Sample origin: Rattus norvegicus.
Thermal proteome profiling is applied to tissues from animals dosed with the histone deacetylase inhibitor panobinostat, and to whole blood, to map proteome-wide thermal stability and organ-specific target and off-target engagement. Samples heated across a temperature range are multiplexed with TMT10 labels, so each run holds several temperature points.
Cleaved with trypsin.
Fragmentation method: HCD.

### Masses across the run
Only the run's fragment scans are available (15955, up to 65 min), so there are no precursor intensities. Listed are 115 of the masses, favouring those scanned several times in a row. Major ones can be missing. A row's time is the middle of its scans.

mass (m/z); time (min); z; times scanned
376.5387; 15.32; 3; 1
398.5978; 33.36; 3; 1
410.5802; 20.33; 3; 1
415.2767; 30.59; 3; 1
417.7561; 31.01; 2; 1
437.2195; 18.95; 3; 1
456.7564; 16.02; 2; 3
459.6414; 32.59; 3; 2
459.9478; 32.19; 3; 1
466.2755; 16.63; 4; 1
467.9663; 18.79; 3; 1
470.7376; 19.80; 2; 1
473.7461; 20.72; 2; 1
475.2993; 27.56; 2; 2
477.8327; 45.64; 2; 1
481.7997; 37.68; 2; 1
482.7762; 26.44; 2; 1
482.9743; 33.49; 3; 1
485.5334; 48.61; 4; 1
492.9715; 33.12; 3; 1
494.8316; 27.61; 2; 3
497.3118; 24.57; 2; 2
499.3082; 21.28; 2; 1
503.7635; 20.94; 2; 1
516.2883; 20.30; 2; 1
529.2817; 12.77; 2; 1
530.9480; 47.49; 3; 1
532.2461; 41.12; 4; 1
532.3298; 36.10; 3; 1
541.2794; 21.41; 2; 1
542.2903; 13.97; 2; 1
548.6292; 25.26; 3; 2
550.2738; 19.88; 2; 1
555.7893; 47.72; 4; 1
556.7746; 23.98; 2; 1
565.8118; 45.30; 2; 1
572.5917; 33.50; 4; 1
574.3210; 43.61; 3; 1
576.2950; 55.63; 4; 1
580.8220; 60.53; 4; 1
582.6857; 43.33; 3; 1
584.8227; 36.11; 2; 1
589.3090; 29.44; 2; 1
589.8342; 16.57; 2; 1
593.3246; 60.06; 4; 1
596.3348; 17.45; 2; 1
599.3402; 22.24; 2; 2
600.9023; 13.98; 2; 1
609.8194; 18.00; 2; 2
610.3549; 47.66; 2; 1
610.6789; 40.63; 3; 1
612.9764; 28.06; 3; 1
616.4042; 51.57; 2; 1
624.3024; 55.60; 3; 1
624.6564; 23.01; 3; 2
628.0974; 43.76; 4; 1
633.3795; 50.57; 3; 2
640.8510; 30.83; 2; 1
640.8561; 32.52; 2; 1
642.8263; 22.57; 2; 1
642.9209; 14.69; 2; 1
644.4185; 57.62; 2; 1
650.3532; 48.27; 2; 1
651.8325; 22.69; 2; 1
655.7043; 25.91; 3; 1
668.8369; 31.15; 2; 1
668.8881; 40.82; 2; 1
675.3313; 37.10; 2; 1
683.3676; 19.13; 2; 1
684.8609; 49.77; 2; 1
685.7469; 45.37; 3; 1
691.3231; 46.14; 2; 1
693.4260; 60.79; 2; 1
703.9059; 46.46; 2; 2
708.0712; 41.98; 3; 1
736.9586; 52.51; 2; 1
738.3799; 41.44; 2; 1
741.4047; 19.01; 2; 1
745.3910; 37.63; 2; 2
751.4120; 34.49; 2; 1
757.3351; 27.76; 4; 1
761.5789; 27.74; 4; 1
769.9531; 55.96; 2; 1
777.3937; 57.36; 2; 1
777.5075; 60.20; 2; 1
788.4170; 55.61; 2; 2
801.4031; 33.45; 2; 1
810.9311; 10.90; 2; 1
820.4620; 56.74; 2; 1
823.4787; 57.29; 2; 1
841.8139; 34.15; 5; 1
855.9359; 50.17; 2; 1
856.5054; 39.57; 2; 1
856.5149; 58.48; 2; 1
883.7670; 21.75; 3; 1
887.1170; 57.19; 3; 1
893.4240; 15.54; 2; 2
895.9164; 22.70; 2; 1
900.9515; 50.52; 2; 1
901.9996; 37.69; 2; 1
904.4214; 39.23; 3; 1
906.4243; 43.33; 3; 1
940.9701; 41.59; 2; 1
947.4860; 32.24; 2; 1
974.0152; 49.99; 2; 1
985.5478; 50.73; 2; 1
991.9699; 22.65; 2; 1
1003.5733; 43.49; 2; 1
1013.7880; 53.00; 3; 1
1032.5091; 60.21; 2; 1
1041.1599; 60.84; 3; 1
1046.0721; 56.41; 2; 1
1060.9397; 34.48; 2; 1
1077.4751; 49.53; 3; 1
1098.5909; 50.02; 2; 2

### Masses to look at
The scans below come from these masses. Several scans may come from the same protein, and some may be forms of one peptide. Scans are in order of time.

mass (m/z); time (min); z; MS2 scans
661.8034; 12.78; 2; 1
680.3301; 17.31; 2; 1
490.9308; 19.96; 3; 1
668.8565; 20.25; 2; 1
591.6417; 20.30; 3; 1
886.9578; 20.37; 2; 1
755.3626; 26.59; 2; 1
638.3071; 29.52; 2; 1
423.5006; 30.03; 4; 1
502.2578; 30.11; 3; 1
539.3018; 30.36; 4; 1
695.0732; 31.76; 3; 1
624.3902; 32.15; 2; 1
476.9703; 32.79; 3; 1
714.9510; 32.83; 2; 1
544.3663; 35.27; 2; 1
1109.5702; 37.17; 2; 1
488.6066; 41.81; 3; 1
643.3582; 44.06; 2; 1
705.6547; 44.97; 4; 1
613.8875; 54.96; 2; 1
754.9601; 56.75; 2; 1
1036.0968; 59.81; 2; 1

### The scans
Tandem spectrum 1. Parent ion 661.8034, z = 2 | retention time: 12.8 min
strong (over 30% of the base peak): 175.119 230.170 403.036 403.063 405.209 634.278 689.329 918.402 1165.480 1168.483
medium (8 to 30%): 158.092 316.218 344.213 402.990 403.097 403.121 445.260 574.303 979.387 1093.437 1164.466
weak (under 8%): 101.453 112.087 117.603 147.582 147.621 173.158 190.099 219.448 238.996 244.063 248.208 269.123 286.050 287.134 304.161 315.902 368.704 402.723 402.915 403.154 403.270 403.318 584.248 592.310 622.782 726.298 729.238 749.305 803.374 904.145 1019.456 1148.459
Ranking:
1. [TMT6plex]-NTEDNDTER (prob. 99%)
Source protein: Biorientation of chromosomes in cell division 1-like 1 (Bod1l1, M0RC54)
Peak annotations:
  112.09 imm(R-17)
  158.09 y1-17
  175.12 y1
  230.17 cleaved tag
  287.13 y2-17
  304.16 y2
  316.22 a1
  344.21 b1
  405.21 y3
  445.26 b2
  574.30 b3
  634.28 y5
  689.33 b4
  749.31 y6
  803.37 b5
  918.40 b6
  979.39 y8
  1019.46 b7

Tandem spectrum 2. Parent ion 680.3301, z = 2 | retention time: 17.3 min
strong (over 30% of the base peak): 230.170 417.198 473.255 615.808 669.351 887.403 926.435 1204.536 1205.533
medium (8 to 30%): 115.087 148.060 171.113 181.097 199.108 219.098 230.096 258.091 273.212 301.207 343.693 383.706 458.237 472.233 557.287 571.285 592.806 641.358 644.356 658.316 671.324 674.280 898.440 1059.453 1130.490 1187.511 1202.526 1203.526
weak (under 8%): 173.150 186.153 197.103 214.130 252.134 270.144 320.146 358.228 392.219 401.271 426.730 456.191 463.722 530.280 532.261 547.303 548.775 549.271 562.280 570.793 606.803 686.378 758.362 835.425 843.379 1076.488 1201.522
Ranking:
1. [TMT6plex]-AGDGRPC[Carbamidomethyl]PTAE (prob. 99%)
Source protein: Sequestosome-1 (Sqstm1, O08623)
Peak annotations:
  148.06 y1
  171.11 int. PT-28
  181.10 int. PT-18
  199.11 int. PT
  214.13 int. GR
  219.10 y2
  230.10 int. PC[Carbamidomethyl]-28
  230.17 cleaved tag
  252.13 int. PTA-18
  258.09 int. PC[Carbamidomethyl]
  270.14 int. PTA
  273.21 a1
  301.21 b1
  320.15 y3
  343.69 b5(2+)
  358.23 b2
  383.71 b6-17(2+)
  392.22 b6(2+)
  417.20 y4
  456.19 int. PC[Carbamidomethyl]PT
  463.72 b7-17(2+)
  472.23 b7(2+)
  473.26 b3
  530.28 b4
  562.28 b9-18(2+)
  571.29 b9(2+)
  606.80 b10(2+)
  669.35 b5-17
  671.32 prec-18(2+)
  674.28 y6
  686.38 b5
  887.40 y8
  926.44 b7-17
  1059.45 y10

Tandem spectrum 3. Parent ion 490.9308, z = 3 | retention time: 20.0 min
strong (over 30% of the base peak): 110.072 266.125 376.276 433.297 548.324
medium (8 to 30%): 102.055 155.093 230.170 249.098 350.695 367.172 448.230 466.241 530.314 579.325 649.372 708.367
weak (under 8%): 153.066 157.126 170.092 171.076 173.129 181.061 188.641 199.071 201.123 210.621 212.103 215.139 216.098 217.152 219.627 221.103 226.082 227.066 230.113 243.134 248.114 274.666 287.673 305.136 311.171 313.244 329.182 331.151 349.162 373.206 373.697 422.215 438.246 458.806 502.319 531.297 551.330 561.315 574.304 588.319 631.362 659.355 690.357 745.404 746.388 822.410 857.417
Ranking:
1. [TMT6plex]-AQTSDSTDGK[TMT6plex] at M+3 (prob. 95%)
Source protein: Biorientation of chromosomes in cell division 1-like 1 (Bod1l1, M0RC54)
Peak annotations:
  188.64 y1(2+)
  217.15 y2(2+)
  230.17 cleaved tag
  274.67 y3(2+)
  376.28 y1
  433.30 y2
  502.32 a3
  530.31 b3
  531.30 y3-17
  548.32 y3
  631.36 y4-18
  649.37 y4

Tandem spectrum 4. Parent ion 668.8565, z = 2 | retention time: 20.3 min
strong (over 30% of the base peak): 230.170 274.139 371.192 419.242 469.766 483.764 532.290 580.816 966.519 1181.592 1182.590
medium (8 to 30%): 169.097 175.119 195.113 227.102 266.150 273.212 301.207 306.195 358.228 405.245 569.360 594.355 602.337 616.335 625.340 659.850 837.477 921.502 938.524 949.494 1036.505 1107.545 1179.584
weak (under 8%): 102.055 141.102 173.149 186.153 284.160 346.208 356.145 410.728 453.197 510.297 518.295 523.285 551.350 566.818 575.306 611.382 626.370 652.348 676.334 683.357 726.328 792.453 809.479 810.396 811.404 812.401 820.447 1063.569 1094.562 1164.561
Ranking:
1. [TMT6plex]-AGPRPEEPPAS (prob. 99%)
Source protein: Kaptin (Actin binding protein) (Predicted), isoform CRA_a (Kptn, B2RYG4)
Peak annotations:
  102.06 imm(E)
  141.10 int. PA-28
  169.10 int. PA
  195.11 int. PP
  227.10 int. PE
  230.17 cleaved tag
  266.15 int. PPA
  273.21 a1
  274.14 y3
  301.21 b1
  346.21 b5-17(2+)
  356.15 int. PEE
  358.23 b2
  371.19 y4
  410.73 b6-17(2+)
  419.24 b6(2+)
  453.20 int. PEEP
  483.76 b7(2+)
  523.29 b8-18(2+)
  532.29 b8(2+)
  580.82 b9(2+)
  594.36 b4-17
  611.38 b4
  616.34 b10(2+)
  659.85 prec-18(2+)
  726.33 y7
  809.48 a6
  820.45 b6-17
  837.48 b6
  938.52 a7
  949.49 b7-17
  966.52 b7
  1036.51 y10
  1063.57 b8

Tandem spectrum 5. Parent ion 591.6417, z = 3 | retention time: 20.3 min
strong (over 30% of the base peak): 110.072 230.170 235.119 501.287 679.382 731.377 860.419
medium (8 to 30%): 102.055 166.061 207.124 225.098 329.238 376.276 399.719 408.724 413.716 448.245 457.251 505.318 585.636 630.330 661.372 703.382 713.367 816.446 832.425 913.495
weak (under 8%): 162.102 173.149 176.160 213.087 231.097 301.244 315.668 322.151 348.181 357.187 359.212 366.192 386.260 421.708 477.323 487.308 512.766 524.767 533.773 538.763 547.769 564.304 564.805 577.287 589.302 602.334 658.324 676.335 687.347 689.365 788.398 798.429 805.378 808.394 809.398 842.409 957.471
Ranking:
1. [TMT6plex]-VGDETEPHSSEK[TMT6plex] (prob. 99%)
Source protein: Biorientation of chromosomes in cell division 1-like 1 (Bod1l1, M0RC54)
Peak annotations:
  102.06 imm(E)
  110.07 imm(H)
  207.12 int. PH-28
  213.09 int. ET-18
  225.10 int. HS
  230.17 cleaved tag
  231.10 int. ET
  235.12 int. PH
  301.24 a1
  322.15 int. PHS
  329.24 b1
  376.28 y1
  386.26 b2
  399.72 y5-18(2+)
  408.72 y5(2+)
  448.25 y6-18(2+)
  457.25 y6(2+)
  487.31 y2-18
  501.29 b3
  505.32 y2
  512.77 y7-18(2+)
  538.76 b8-18(2+)
  547.77 b8(2+)
  585.64 prec-18(3+)
  602.33 a4
  630.33 b4
  661.37 y4-18
  679.38 y4
  703.38 a5
  713.37 b5-18
  731.38 b5
  798.43 y5-18
  816.45 y5
  832.43 a6
  842.41 b6-18
  860.42 b6
  913.50 y6
  957.47 b7

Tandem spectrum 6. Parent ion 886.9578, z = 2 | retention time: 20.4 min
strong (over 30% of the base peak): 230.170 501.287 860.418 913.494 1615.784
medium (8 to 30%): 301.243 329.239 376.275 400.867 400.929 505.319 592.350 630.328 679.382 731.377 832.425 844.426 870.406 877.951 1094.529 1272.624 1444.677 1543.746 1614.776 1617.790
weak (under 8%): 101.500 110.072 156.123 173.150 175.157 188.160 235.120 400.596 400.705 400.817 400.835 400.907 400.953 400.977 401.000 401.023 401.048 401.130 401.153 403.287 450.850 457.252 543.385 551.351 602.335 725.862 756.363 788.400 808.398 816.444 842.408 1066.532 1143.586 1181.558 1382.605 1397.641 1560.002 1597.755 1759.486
The same neutral mass as scan 5, in a different charge state and at about the same time. Recurring here: that scan's b5, b6, y1, y2, y4, y5, y6 and y6(2+).
Ranking:
1. [TMT6plex]-VGDETEPHSSEK[TMT6plex] (prob. 99%)
Source protein: Biorientation of chromosomes in cell division 1-like 1 (Bod1l1, M0RC54)
Peak annotations:
  110.07 imm(H)
  230.17 cleaved tag
  235.12 int. PH
  301.24 a1
  329.24 b1
  376.28 y1
  457.25 y6(2+)
  501.29 b3
  505.32 y2
  592.35 y3
  602.34 a4
  630.33 b4
  679.38 y4
  731.38 b5
  816.44 y5
  832.43 a6
  842.41 b6-18
  860.42 b6
  877.95 prec-18(2+)
  913.49 y6
  1066.53 a8
  1094.53 b8
  1143.59 y8
  1181.56 b9
  1272.62 y9
  1397.64 b11
  1444.68 y11

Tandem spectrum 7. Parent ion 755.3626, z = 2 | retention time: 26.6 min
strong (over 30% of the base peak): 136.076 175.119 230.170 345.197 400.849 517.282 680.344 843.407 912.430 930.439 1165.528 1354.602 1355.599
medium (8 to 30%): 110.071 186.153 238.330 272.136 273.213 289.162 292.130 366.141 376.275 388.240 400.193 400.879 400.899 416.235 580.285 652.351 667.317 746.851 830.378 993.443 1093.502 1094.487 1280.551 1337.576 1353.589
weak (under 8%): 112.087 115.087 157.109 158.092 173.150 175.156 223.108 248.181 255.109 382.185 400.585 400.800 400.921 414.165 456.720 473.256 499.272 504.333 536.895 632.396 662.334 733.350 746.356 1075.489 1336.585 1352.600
Ranking:
1. [TMT6plex]-DATYYSYQNR (prob. 99%)
Source protein: histone acetyltransferase (Ep300, A0A8I6G641)
Peak annotations:
  112.09 imm(R-17)
  136.08 imm(Y)
  157.11 y1-18
  158.09 y1-17
  175.12 y1
  230.17 cleaved tag
  272.14 y2-17
  289.16 y2
  292.13 int. YQ
  345.20 b1
  388.24 a2
  400.19 y3-17
  414.17 int. YYS
  416.24 b2
  499.27 b3-18
  517.28 b3
  580.29 y4
  652.35 a4
  662.33 b4-18
  667.32 y5
  680.34 b4
  746.36 prec-18(2+)
  746.85 prec-17(2+)
  830.38 y6
  843.41 b5
  912.43 b6-18
  930.44 b6
  993.44 y7
  1075.49 b7-18
  1093.50 b7
  1094.49 y8
  1165.53 y9

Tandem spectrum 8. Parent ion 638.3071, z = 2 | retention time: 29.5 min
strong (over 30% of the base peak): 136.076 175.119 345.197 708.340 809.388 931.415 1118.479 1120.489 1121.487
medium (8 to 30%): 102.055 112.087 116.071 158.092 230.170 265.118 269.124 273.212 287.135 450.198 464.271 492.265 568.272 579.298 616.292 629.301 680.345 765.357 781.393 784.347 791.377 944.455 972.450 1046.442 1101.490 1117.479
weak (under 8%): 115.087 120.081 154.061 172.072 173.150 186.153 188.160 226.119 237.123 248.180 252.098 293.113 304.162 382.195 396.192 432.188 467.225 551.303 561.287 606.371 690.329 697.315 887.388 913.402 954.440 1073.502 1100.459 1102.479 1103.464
Ranking:
1. [TMT6plex]-DFSETYER (prob. 99%)
Source protein: Protein HEXIM1 (Hexim1, Q5M9G1)
Peak annotations:
  102.06 imm(E)
  112.09 imm(R-17)
  120.08 imm(F)
  136.08 imm(Y)
  158.09 y1-17
  175.12 y1
  230.17 cleaved tag
  237.12 int. TY-28
  265.12 int. TY
  287.14 y2-17
  293.11 int. YE
  304.16 y2
  345.20 b1
  450.20 y3-17
  464.27 a2
  467.23 y3
  492.27 b2
  551.30 a3
  561.29 b3-18
  568.27 y4
  579.30 b3
  629.30 prec-18(2+)
  680.35 a4
  690.33 b4-18
  697.32 y5
  708.34 b4
  781.39 a5
  784.35 y6
  791.38 b5-18
  809.39 b5
  913.40 y7-18
  931.42 y7
  944.46 a6
  954.44 b6-18
  972.45 b6
  1073.50 a7
  1101.49 b7

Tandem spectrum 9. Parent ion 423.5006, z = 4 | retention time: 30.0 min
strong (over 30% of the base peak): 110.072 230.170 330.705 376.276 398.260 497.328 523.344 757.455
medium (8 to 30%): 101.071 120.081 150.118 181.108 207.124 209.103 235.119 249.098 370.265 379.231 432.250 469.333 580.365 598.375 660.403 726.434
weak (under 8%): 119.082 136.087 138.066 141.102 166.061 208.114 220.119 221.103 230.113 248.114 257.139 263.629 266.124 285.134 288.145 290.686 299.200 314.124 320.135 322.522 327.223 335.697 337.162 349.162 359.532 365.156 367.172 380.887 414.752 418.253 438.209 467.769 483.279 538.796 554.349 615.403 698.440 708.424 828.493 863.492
Ranking:
1. [TMT6plex]-PAVTQHAPHFK[TMT6plex] (prob. 99%)
Source protein: Thioredoxin-dependent peroxide reductase, mitochondrial (Prdx3, Q9Z0V6)
Peak annotations:
  101.07 imm(Q)
  110.07 imm(H)
  120.08 imm(F)
  181.11 int. HA-28
  207.12 int. PH-28
  209.10 int. HA
  230.11 int. TQ
  230.17 cleaved tag
  235.12 int. PH
  257.14 int. HF-28
  266.12 int. QH
  285.13 int. HF
  322.52 y6(3+)
  327.22 b1
  330.71 y3(2+)
  337.16 int. QHA
  349.16 int. TQH-18
  367.17 int. TQH
  370.27 a2
  376.28 y1
  379.23 y4(2+)
  398.26 b2
  414.75 y5(2+)
  432.25 b6(2+)
  438.21 int. TQHA
  467.77 b7(2+)
  469.33 a3
  483.28 y6(2+)
  497.33 b3
  523.34 y2
  538.80 y7-17(2+)
  580.37 b4-18
  598.38 b4
  660.40 y3
  698.44 a5
  708.42 b5-18
  726.43 b5
  757.46 y4
  828.49 y5
  863.49 b6

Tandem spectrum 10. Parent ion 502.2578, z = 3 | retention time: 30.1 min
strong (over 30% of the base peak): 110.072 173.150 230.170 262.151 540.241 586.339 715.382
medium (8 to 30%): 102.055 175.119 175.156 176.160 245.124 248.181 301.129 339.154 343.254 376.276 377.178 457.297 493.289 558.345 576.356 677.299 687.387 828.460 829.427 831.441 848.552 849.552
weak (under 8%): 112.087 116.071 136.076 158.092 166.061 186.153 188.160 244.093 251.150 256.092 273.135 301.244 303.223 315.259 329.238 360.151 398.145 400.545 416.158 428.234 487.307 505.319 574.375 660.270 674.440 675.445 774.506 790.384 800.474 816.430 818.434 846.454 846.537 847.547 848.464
Ranking:
1. [TMT6plex]-INEEIHYDSR (prob. 99%)
Source protein: Biorientation of chromosomes in cell division 1-like 1 (Bod1l1, M0RC54)
Peak annotations:
  102.06 imm(E)
  110.07 imm(H)
  112.09 imm(R-17)
  136.08 imm(Y)
  158.09 y1-17
  175.12 y1
  230.17 cleaved tag
  244.09 int. NE
  245.12 y2-17
  251.15 int. IH
  262.15 y2
  273.14 int. HY-28
  301.13 int. HY
  315.26 a1
  339.15 y5(2+)
  343.25 b1
  360.15 y3-17
  377.18 y3
  416.16 int. HYD
  457.30 b2
  540.24 y4
  558.35 a3
  586.34 b3
  660.27 y5-17
  677.30 y5
  687.39 a4
  715.38 b4
  790.38 y6
  800.47 a5
  828.46 b5

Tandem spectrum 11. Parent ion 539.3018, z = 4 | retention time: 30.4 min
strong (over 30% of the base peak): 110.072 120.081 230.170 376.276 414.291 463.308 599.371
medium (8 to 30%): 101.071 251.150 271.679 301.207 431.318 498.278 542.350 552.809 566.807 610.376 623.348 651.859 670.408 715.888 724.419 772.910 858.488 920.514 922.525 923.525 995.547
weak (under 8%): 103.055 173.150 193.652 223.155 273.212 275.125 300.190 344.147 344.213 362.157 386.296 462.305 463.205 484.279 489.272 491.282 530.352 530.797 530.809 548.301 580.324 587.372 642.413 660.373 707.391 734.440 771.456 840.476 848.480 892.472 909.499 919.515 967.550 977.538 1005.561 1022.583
Ranking:
1. [TMT6plex]-AIQGATSHHLGQNFSK[TMT6plex] (prob. 99%)
Source protein: Bifunctional glutamate/proline--tRNA ligase (Eprs1, A0A8I6GJ92)
Peak annotations:
  101.07 imm(Q)
  110.07 imm(H)
  120.08 imm(F)
  223.16 y2-18(2+)
  230.17 cleaved tag
  251.15 int. HL
  273.21 a1
  275.13 int. HH
  301.21 b1
  344.15 int. SHH-18
  362.16 int. SHH
  376.28 y1
  386.30 a2
  414.29 b2
  463.21 int. TSHH
  463.31 y2
  489.27 b8-18(2+)
  498.28 b8(2+)
  542.35 b3
  566.81 b9(2+)
  580.32 y8(2+)
  599.37 b4
  610.38 y3
  623.35 b10(2+)
  642.41 a5
  651.86 b11(2+)
  670.41 b5
  707.39 y4-17
  715.89 b12(2+)
  724.42 y4
  771.46 b6
  772.91 b13(2+)
  840.48 b7-18
  858.49 b7
  892.47 y6-17
  909.50 y6
  967.55 a8
  977.54 b8-18
  995.55 b8
  1005.56 y7-17
  1022.58 y7

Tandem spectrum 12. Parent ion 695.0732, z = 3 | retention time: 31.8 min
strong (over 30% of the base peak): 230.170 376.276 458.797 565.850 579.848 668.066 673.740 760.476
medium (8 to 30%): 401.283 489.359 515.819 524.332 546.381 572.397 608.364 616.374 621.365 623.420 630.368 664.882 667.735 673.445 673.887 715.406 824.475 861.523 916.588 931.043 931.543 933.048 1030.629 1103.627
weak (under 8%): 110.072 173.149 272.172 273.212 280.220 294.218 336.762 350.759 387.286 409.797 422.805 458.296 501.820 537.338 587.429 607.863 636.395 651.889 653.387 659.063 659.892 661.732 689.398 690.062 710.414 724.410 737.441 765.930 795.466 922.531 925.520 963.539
Ranking:
1. [TMT6plex]-K[TMT6plex]LTDNQTSTM[Oxidation]IK[TMT6plex] (prob. 99%)
Source protein: Protein argonaute-1 (Ago1, A0A8I5Y871)
Peak annotations:
  230.17 cleaved tag
  294.22 b1(2+)
  350.76 b2(2+)
  376.28 y1
  401.28 b3(2+)
  458.80 b4(2+)
  489.36 y2
  515.82 b5(2+)
  572.40 y3-64
  579.85 b6(2+)
  587.43 b1
  621.37 b7-18(2+)
  630.37 b7(2+)
  636.40 y3
  664.88 b8-18(2+)
  673.45 y4-64
  673.74 prec-64(3+)
  673.89 b8(2+)
  689.40 prec-17(3+)
  715.41 b9-18(2+)
  724.41 b9(2+)
  737.44 y4
  760.48 y5-64
  824.48 y5
  861.52 y6-64
  916.59 b4
  925.52 y6
  1030.63 b5
  1103.63 y8-64

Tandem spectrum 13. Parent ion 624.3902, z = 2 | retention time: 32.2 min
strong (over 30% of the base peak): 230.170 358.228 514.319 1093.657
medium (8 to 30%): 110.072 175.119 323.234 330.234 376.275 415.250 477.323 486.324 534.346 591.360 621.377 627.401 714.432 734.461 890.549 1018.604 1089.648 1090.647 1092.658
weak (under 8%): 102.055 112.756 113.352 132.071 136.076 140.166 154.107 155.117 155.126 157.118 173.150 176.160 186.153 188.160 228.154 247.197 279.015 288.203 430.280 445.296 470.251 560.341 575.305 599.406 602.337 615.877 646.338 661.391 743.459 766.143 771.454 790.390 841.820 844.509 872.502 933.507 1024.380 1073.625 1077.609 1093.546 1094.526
Ranking:
1. [TMT6plex]-QGVLSGTK[TMT6plex] (prob. 99%)
Source protein: Disabled homolog 2 (Dab2, O88797)
Peak annotations:
  230.17 cleaved tag
  330.23 a1
  358.23 b1
  376.28 y1
  415.25 b2
  477.32 y2
  486.32 a3
  514.32 b3
  534.35 y3
  599.41 a4
  615.88 prec-17(2+)
  621.38 y4
  627.40 b4
  714.43 b5
  734.46 y5
  743.46 a6
  771.45 b6
  844.51 a7
  872.50 b7
  890.55 y7

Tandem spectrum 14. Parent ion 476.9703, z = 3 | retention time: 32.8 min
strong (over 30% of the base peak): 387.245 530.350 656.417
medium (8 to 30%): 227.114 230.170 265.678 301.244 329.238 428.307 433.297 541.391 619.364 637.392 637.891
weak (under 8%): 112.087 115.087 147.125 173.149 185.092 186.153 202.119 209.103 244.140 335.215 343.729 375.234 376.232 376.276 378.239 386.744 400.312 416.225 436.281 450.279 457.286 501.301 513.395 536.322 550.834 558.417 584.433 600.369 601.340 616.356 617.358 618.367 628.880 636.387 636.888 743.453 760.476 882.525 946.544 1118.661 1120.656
Ranking:
1. [TMT6plex]-VVLDSRPGK[TMT6plex] (prob. 99%)
Source protein: Prostaglandin reductase 2 (Ptgr2, Q5BK81)
Peak annotations:
  112.09 imm(R-17)
  230.17 cleaved tag
  244.14 int. SR
  265.68 y3(2+)
  301.24 a1
  329.24 b1
  335.22 y4-17(2+)
  343.73 y4(2+)
  376.28 y1
  378.24 y5-18(2+)
  387.25 y5(2+)
  400.31 a2
  428.31 b2
  433.30 y2
  450.28 b6(2+)
  501.30 y7(2+)
  513.40 a3
  530.35 y3
  541.39 b3
  550.83 y8(2+)
  656.42 b4
  743.45 b5
  882.53 b6-17

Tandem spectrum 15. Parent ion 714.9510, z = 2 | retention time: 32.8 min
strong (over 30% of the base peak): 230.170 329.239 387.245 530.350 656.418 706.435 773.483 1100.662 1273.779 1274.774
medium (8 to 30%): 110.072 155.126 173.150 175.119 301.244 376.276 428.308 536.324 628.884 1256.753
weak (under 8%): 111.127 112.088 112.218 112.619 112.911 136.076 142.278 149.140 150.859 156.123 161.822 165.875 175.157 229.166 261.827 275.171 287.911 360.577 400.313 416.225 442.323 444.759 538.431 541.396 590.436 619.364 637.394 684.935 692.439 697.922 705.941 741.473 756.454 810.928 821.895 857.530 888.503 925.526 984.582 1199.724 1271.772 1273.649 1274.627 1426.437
The same neutral mass as scan 14, at another charge and at about the same time. Recurring here: scan 14's b1, b2, b3, b4, y1, y3 and y5(2+).
Ranking:
1. [TMT6plex]-VVLDSRPGK[TMT6plex] (prob. 95%)
Source protein: Prostaglandin reductase 2 (Ptgr2, Q5BK81)
Peak annotations:
  112.09 imm(R-17)
  230.17 cleaved tag
  301.24 a1
  329.24 b1
  376.28 y1
  387.25 y5(2+)
  400.31 a2
  428.31 b2
  444.76 y6(2+)
  530.35 y3
  541.40 b3
  656.42 b4
  705.94 prec-18(2+)
  706.44 prec-17(2+)
  756.45 y5-17
  773.48 y5
  888.50 y6
  1100.66 y8

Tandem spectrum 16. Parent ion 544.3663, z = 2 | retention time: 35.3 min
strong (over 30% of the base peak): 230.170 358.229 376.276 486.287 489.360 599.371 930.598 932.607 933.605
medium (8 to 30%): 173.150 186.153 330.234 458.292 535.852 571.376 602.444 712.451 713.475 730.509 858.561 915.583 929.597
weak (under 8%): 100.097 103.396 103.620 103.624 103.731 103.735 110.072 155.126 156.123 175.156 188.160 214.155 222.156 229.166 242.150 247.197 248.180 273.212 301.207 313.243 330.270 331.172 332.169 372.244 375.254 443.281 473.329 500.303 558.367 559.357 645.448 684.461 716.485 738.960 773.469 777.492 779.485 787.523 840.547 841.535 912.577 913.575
Ranking:
1. [TMT6plex]-AAAGVLK[TMT6plex] (prob. 99%)
Source protein: Biorientation of chromosomes in cell division 1-like 1 (Bod1l1, M0RC54)
Peak annotations:
  230.17 cleaved tag
  273.21 a1
  301.21 b1
  372.24 b2
  376.28 y1
  443.28 b3
  489.36 y2
  500.30 b4
  535.85 prec-17(2+)
  571.38 a5
  599.37 b5
  645.45 y4
  684.46 a6
  712.45 b6
  716.49 y5
  787.52 y6

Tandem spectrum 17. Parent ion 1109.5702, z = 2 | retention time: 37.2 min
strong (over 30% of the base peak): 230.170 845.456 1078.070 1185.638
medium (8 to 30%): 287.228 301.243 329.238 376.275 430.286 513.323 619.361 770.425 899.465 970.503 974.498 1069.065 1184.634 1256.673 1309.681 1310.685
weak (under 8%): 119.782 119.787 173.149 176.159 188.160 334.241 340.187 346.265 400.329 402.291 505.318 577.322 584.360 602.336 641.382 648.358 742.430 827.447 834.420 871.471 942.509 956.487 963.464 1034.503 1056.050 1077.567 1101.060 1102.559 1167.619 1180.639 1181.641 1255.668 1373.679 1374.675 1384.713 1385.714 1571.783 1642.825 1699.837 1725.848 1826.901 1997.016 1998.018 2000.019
Ranking:
1. [TMT6plex]-VTM[Oxidation]AGEEAPLEPENEK[TMT6plex] (prob. 99%)
Source protein: Scaffold attachment factor B2 (Safb2, A0A8I6AJV7)
Peak annotations:
  230.17 cleaved tag
  301.24 a1
  329.24 b1
  340.19 int. PLE
  376.28 y1
  402.29 a2
  430.29 b2
  505.32 y2
  513.32 b3-64
  577.32 b3
  584.36 b4-64
  602.34 y3-17
  619.36 y3
  641.38 b5-64
  648.36 b4
  770.43 b6-64
  827.45 y5-18
  834.42 b6
  845.46 y5
  899.47 b7-64
  956.49 y6-18
  963.46 b7
  970.50 b8-64
  974.50 y6
  1034.50 b8
  1077.57 prec-64(2+)
  1101.06 prec-17(2+)
  1167.62 y8-17
  1180.64 b10-64
  1181.64 b10-64 iso1
  1184.63 y8
  1185.64 y8 iso1
  1255.67 y9
  1256.67 y9 iso1
  1309.68 b11-64
  1310.69 b11-64 iso1
  1373.68 b11
  1384.71 y10

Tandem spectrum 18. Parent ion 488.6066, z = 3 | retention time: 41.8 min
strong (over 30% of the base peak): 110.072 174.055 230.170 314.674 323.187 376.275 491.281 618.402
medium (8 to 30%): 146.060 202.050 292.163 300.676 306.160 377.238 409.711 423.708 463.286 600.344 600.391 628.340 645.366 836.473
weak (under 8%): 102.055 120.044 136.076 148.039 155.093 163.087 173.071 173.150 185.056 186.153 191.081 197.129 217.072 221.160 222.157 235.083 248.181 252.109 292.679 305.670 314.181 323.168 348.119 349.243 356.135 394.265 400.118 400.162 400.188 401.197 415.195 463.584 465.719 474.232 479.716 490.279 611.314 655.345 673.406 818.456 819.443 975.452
Ranking:
1. [TMT6plex]-FNHW[Dioxidation]ELK[TMT6plex] (prob. 90%)
Source protein: Bifunctional glutamate/proline--tRNA ligase (Eprs1, A0A8I6GJ92)
Peak annotations:
  102.06 imm(E)
  110.07 imm(H)
  230.17 cleaved tag
  252.11 int. NH
  305.67 b3-18(2+)
  306.16 b3-17(2+)
  314.67 b3(2+)
  348.12 int. W[Dioxidation]E
  349.24 a1
  356.14 int. HW[Dioxidation]
  376.28 y1
  377.24 b1
  415.20 b4-17(2+)
  423.71 b4(2+)
  463.29 a2
  479.72 b5-17(2+)
  491.28 b2
  600.34 a3
  600.39 y3-18
  611.31 b3-17
  618.40 y3
  628.34 b3
  818.46 y4-18
  819.44 y4-17
  836.47 y4
  975.45 b5

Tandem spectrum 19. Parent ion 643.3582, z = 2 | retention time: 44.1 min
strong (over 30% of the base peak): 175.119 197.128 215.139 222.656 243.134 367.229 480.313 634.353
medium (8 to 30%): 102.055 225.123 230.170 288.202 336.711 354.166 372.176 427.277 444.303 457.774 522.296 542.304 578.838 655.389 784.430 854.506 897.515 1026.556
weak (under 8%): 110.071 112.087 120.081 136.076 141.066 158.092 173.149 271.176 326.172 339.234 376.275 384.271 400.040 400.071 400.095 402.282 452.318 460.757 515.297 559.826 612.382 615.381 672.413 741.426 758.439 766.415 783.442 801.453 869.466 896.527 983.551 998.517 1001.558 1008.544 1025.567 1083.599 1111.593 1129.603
Ranking:
1. ELELELDRLR (prob. 99%)
Source protein: Protein HEXIM1 (Hexim1, Q5M9G1)
Peak annotations:
  102.06 a1
  112.09 imm(R-17)
  158.09 y1-17
  175.12 y1
  215.14 a2
  225.12 b2-18
  243.13 b2
  271.18 y2-17
  288.20 y2
  336.71 y5(2+)
  354.17 b3-18
  372.18 b3
  427.28 y3-17
  444.30 y3
  457.77 y7(2+)
  522.30 y8(2+)
  542.30 y4-17
  578.84 y9(2+)
  634.35 prec-18(2+)
  655.39 y5-17
  672.41 y5
  783.44 y6-18
  784.43 y6-17
  801.45 y6
  896.53 y7-18
  897.52 y7-17
  998.52 b8
  1025.57 y8-18
  1026.56 y8-17
  1083.60 a9
  1111.59 b9

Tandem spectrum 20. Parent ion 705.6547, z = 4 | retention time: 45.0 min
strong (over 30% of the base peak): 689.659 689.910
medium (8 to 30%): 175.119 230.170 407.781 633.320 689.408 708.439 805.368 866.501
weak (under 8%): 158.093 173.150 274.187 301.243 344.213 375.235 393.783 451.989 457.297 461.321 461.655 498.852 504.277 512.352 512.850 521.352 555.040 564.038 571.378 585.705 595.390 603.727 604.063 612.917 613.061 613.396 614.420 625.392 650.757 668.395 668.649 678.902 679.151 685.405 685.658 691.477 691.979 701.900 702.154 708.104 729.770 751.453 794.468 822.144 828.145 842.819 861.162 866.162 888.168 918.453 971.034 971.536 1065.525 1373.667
Ranking:
1. [TMT6plex]-NLK[TMT6plex]PIK[TMT6plex]PM[Oxidation]Q[Deamidated]FLGDEETVR (prob. 85%)
2. [TMT6plex]-NLK[TMT6plex]PIK[TMT6plex]P[Oxidation]MQ[Deamidated]FLGDEETVR (prob. 5%)
3. [TMT6plex]-NLK[TMT6plex]PIK[TMT6plex]PM[Oxidation]QFLGDEETVR at M+1 (prob. 5%)
Source protein: Phosphoglycerate mutase 1 (Pgam1, P25113)
Peak annotations for the leading candidate:
  158.09 y1-17
  175.12 y1
  230.17 cleaved tag
  274.19 y2
  344.21 b1
  375.24 y3
  407.78 b3(2+)
  457.30 b2
  461.32 b6(3+)
  461.66 b6(3+) iso1
  504.28 y4
  512.85 b5(2+)
  633.32 y5
  689.66 prec-64(4+)
  689.91 prec-64(4+) iso1
  691.48 b6(2+)
  691.98 b6(2+) iso1
  729.77 b13(3+)
  805.37 y7
  918.45 y8
  1065.53 y9

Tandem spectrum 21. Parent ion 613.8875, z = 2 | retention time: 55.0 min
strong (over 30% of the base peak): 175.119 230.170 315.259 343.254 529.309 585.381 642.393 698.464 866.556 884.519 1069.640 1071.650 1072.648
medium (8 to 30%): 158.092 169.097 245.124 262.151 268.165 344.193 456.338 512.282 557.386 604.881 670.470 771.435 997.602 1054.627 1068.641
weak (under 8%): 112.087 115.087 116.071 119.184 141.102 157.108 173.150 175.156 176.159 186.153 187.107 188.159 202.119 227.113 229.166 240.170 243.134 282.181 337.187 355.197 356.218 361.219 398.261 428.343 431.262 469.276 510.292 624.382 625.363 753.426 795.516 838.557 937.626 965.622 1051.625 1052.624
Ranking:
1. [TMT6plex]-LLEIPAVSR (prob. 99%)
Source protein: Zinc finger and BTB domain-containing protein 7A (Zbtb7a, Q9QZ48)
Peak annotations:
  112.09 imm(R-17)
  141.10 int. PA-28
  157.11 y1-18
  158.09 y1-17
  169.10 int. PA
  175.12 y1
  187.11 int. VS
  230.17 cleaved tag
  243.13 int. LE
  245.12 y2-17
  262.15 y2
  268.17 int. PAV
  282.18 int. IPA
  315.26 a1
  343.25 b1
  344.19 y3-17
  355.20 int. PAVS
  356.22 int. LEI
  361.22 y3
  428.34 a2
  456.34 b2
  512.28 y5-17
  529.31 y5
  557.39 a3
  585.38 b3
  604.88 prec-18(2+)
  624.38 y6-18
  625.36 y6-17
  642.39 y6
  670.47 a4
  698.46 b4
  753.43 y7-18
  771.44 y7
  795.52 b5
  838.56 a6
  866.56 b6
  884.52 y8
  937.63 a7
  965.62 b7

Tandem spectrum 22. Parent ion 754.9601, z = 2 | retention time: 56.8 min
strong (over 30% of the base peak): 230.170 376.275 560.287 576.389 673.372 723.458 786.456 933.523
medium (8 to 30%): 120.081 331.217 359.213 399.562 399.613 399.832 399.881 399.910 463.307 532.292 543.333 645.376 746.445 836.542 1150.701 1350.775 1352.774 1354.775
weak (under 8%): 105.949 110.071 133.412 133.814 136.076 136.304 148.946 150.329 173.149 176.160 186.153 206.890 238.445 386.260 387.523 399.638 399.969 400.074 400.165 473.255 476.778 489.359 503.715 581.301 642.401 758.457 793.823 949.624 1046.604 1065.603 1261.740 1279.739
Ranking:
1. [TMT6plex]-ENSLLFLSK[TMT6plex] (prob. 99%)
Source protein: Biorientation of chromosomes in cell division 1-like 1 (Bod1l1, M0RC54)
Peak annotations:
  120.08 imm(F)
  230.17 cleaved tag
  331.22 a1
  359.21 b1
  376.28 y1
  463.31 y2
  473.26 b2
  532.29 a3
  560.29 b3
  576.39 y3
  645.38 a4
  673.37 b4
  723.46 y4
  746.45 prec-17(2+)
  758.46 a5
  786.46 b5
  836.54 y5
  933.52 b6
  949.62 y6
  1046.60 b7
  1150.70 y8

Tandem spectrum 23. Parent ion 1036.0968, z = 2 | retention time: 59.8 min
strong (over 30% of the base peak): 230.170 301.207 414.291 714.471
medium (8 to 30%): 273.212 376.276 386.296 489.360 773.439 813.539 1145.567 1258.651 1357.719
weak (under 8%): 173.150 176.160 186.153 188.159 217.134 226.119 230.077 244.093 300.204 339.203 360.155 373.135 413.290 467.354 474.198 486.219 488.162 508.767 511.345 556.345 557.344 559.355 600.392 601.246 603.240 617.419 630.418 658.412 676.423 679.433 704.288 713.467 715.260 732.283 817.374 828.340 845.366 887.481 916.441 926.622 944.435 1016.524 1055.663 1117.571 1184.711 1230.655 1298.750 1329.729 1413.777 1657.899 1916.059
Ranking:
1. [TMT6plex]-LPFWNEEIVPQIK[TMT6plex] (prob. 90%)
Source protein: Phosphoglycerate mutase 1 (Pgam1, P25113)
Peak annotations:
  230.17 cleaved tag
  339.20 int. PQI
  373.14 int. NEE
  376.28 y1
  486.22 int. NEEI
  489.36 y2
  600.39 y3-17
  617.42 y3
  714.47 y4
  813.54 y5
  926.62 y6
  1055.66 y7
  1145.57 b7
  1184.71 y8
  1258.65 b8
  1298.75 y9
  1357.72 b9

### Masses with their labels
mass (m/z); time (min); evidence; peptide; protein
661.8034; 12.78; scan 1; [TMT6plex]-NTEDNDTER; Bod1l1
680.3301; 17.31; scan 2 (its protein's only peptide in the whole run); [TMT6plex]-AGDGRPC[Carbamidomethyl]PTAE; Sqstm1 (rests on one peptide)
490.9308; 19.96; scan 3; [TMT6plex]-AQTSDSTDGK[TMT6plex] at M+3; Bod1l1
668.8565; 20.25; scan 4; [TMT6plex]-AGPRPEEPPAS; Kptn
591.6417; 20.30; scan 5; [TMT6plex]-VGDETEPHSSEK[TMT6plex]; Bod1l1
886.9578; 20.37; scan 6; [TMT6plex]-VGDETEPHSSEK[TMT6plex]; Bod1l1
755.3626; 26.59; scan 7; [TMT6plex]-DATYYSYQNR; Ep300
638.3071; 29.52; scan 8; [TMT6plex]-DFSETYER; Hexim1
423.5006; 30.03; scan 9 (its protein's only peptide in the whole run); [TMT6plex]-PAVTQHAPHFK[TMT6plex]; Prdx3 (rests on one peptide)
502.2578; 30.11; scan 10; [TMT6plex]-INEEIHYDSR; Bod1l1
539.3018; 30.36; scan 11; [TMT6plex]-AIQGATSHHLGQNFSK[TMT6plex]; Eprs1
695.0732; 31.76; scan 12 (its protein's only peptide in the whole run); [TMT6plex]-K[TMT6plex]LTDNQTSTM[Oxidation]IK[TMT6plex]; Ago1 (rests on one peptide)
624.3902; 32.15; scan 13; [TMT6plex]-QGVLSGTK[TMT6plex]; Dab2
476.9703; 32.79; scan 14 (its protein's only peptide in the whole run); [TMT6plex]-VVLDSRPGK[TMT6plex]; Ptgr2 (rests on one peptide)
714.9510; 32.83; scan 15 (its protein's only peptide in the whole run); [TMT6plex]-VVLDSRPGK[TMT6plex]; Ptgr2 (rests on one peptide)
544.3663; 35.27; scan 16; [TMT6plex]-AAAGVLK[TMT6plex]; Bod1l1
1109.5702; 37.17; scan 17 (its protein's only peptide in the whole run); [TMT6plex]-VTM[Oxidation]AGEEAPLEPENEK[TMT6plex]; Safb2 (rests on one peptide)
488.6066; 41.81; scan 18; [TMT6plex]-FNHW[Dioxidation]ELK[TMT6plex]; Eprs1
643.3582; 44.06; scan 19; ELELELDRLR; Hexim1
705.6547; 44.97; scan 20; [TMT6plex]-NLK[TMT6plex]PIK[TMT6plex]PM[Oxidation]Q[Deamidated]FLGDEETVR (modification uncertain); Pgam1
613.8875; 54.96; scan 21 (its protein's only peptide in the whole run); [TMT6plex]-LLEIPAVSR; Zbtb7a (rests on one peptide)
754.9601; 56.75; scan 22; [TMT6plex]-ENSLLFLSK[TMT6plex]; Bod1l1
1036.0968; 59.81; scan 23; [TMT6plex]-LPFWNEEIVPQIK[TMT6plex]; Pgam1

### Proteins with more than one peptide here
- Scans 1, 3, 5, 6, 10, 16 and 22: 6 peptides of Biorientation of chromosomes in cell division 1-like 1 (Bod1l1, M0RC54). These scans cover residues 295-303, 451-460, 749-760, 940-948, 1152-1158 and 2667-2676 of its 3039 residues.
- Scans 8 and 19: 2 peptides of Protein HEXIM1 (Hexim1, Q5M9G1). These scans cover residues 263-270 and 321-330 of its 356 residues.
- Scans 11 and 18: 2 peptides of Bifunctional glutamate/proline--tRNA ligase (Eprs1, A0A8I6GJ92). These scans cover residues 1242-1257 and 1362-1368 of its 1519 residues.
- Scans 20 and 23: 2 peptides of Phosphoglycerate mutase 1 (Pgam1, P25113). These scans cover residues 164-176 and 223-240 of its 254 residues.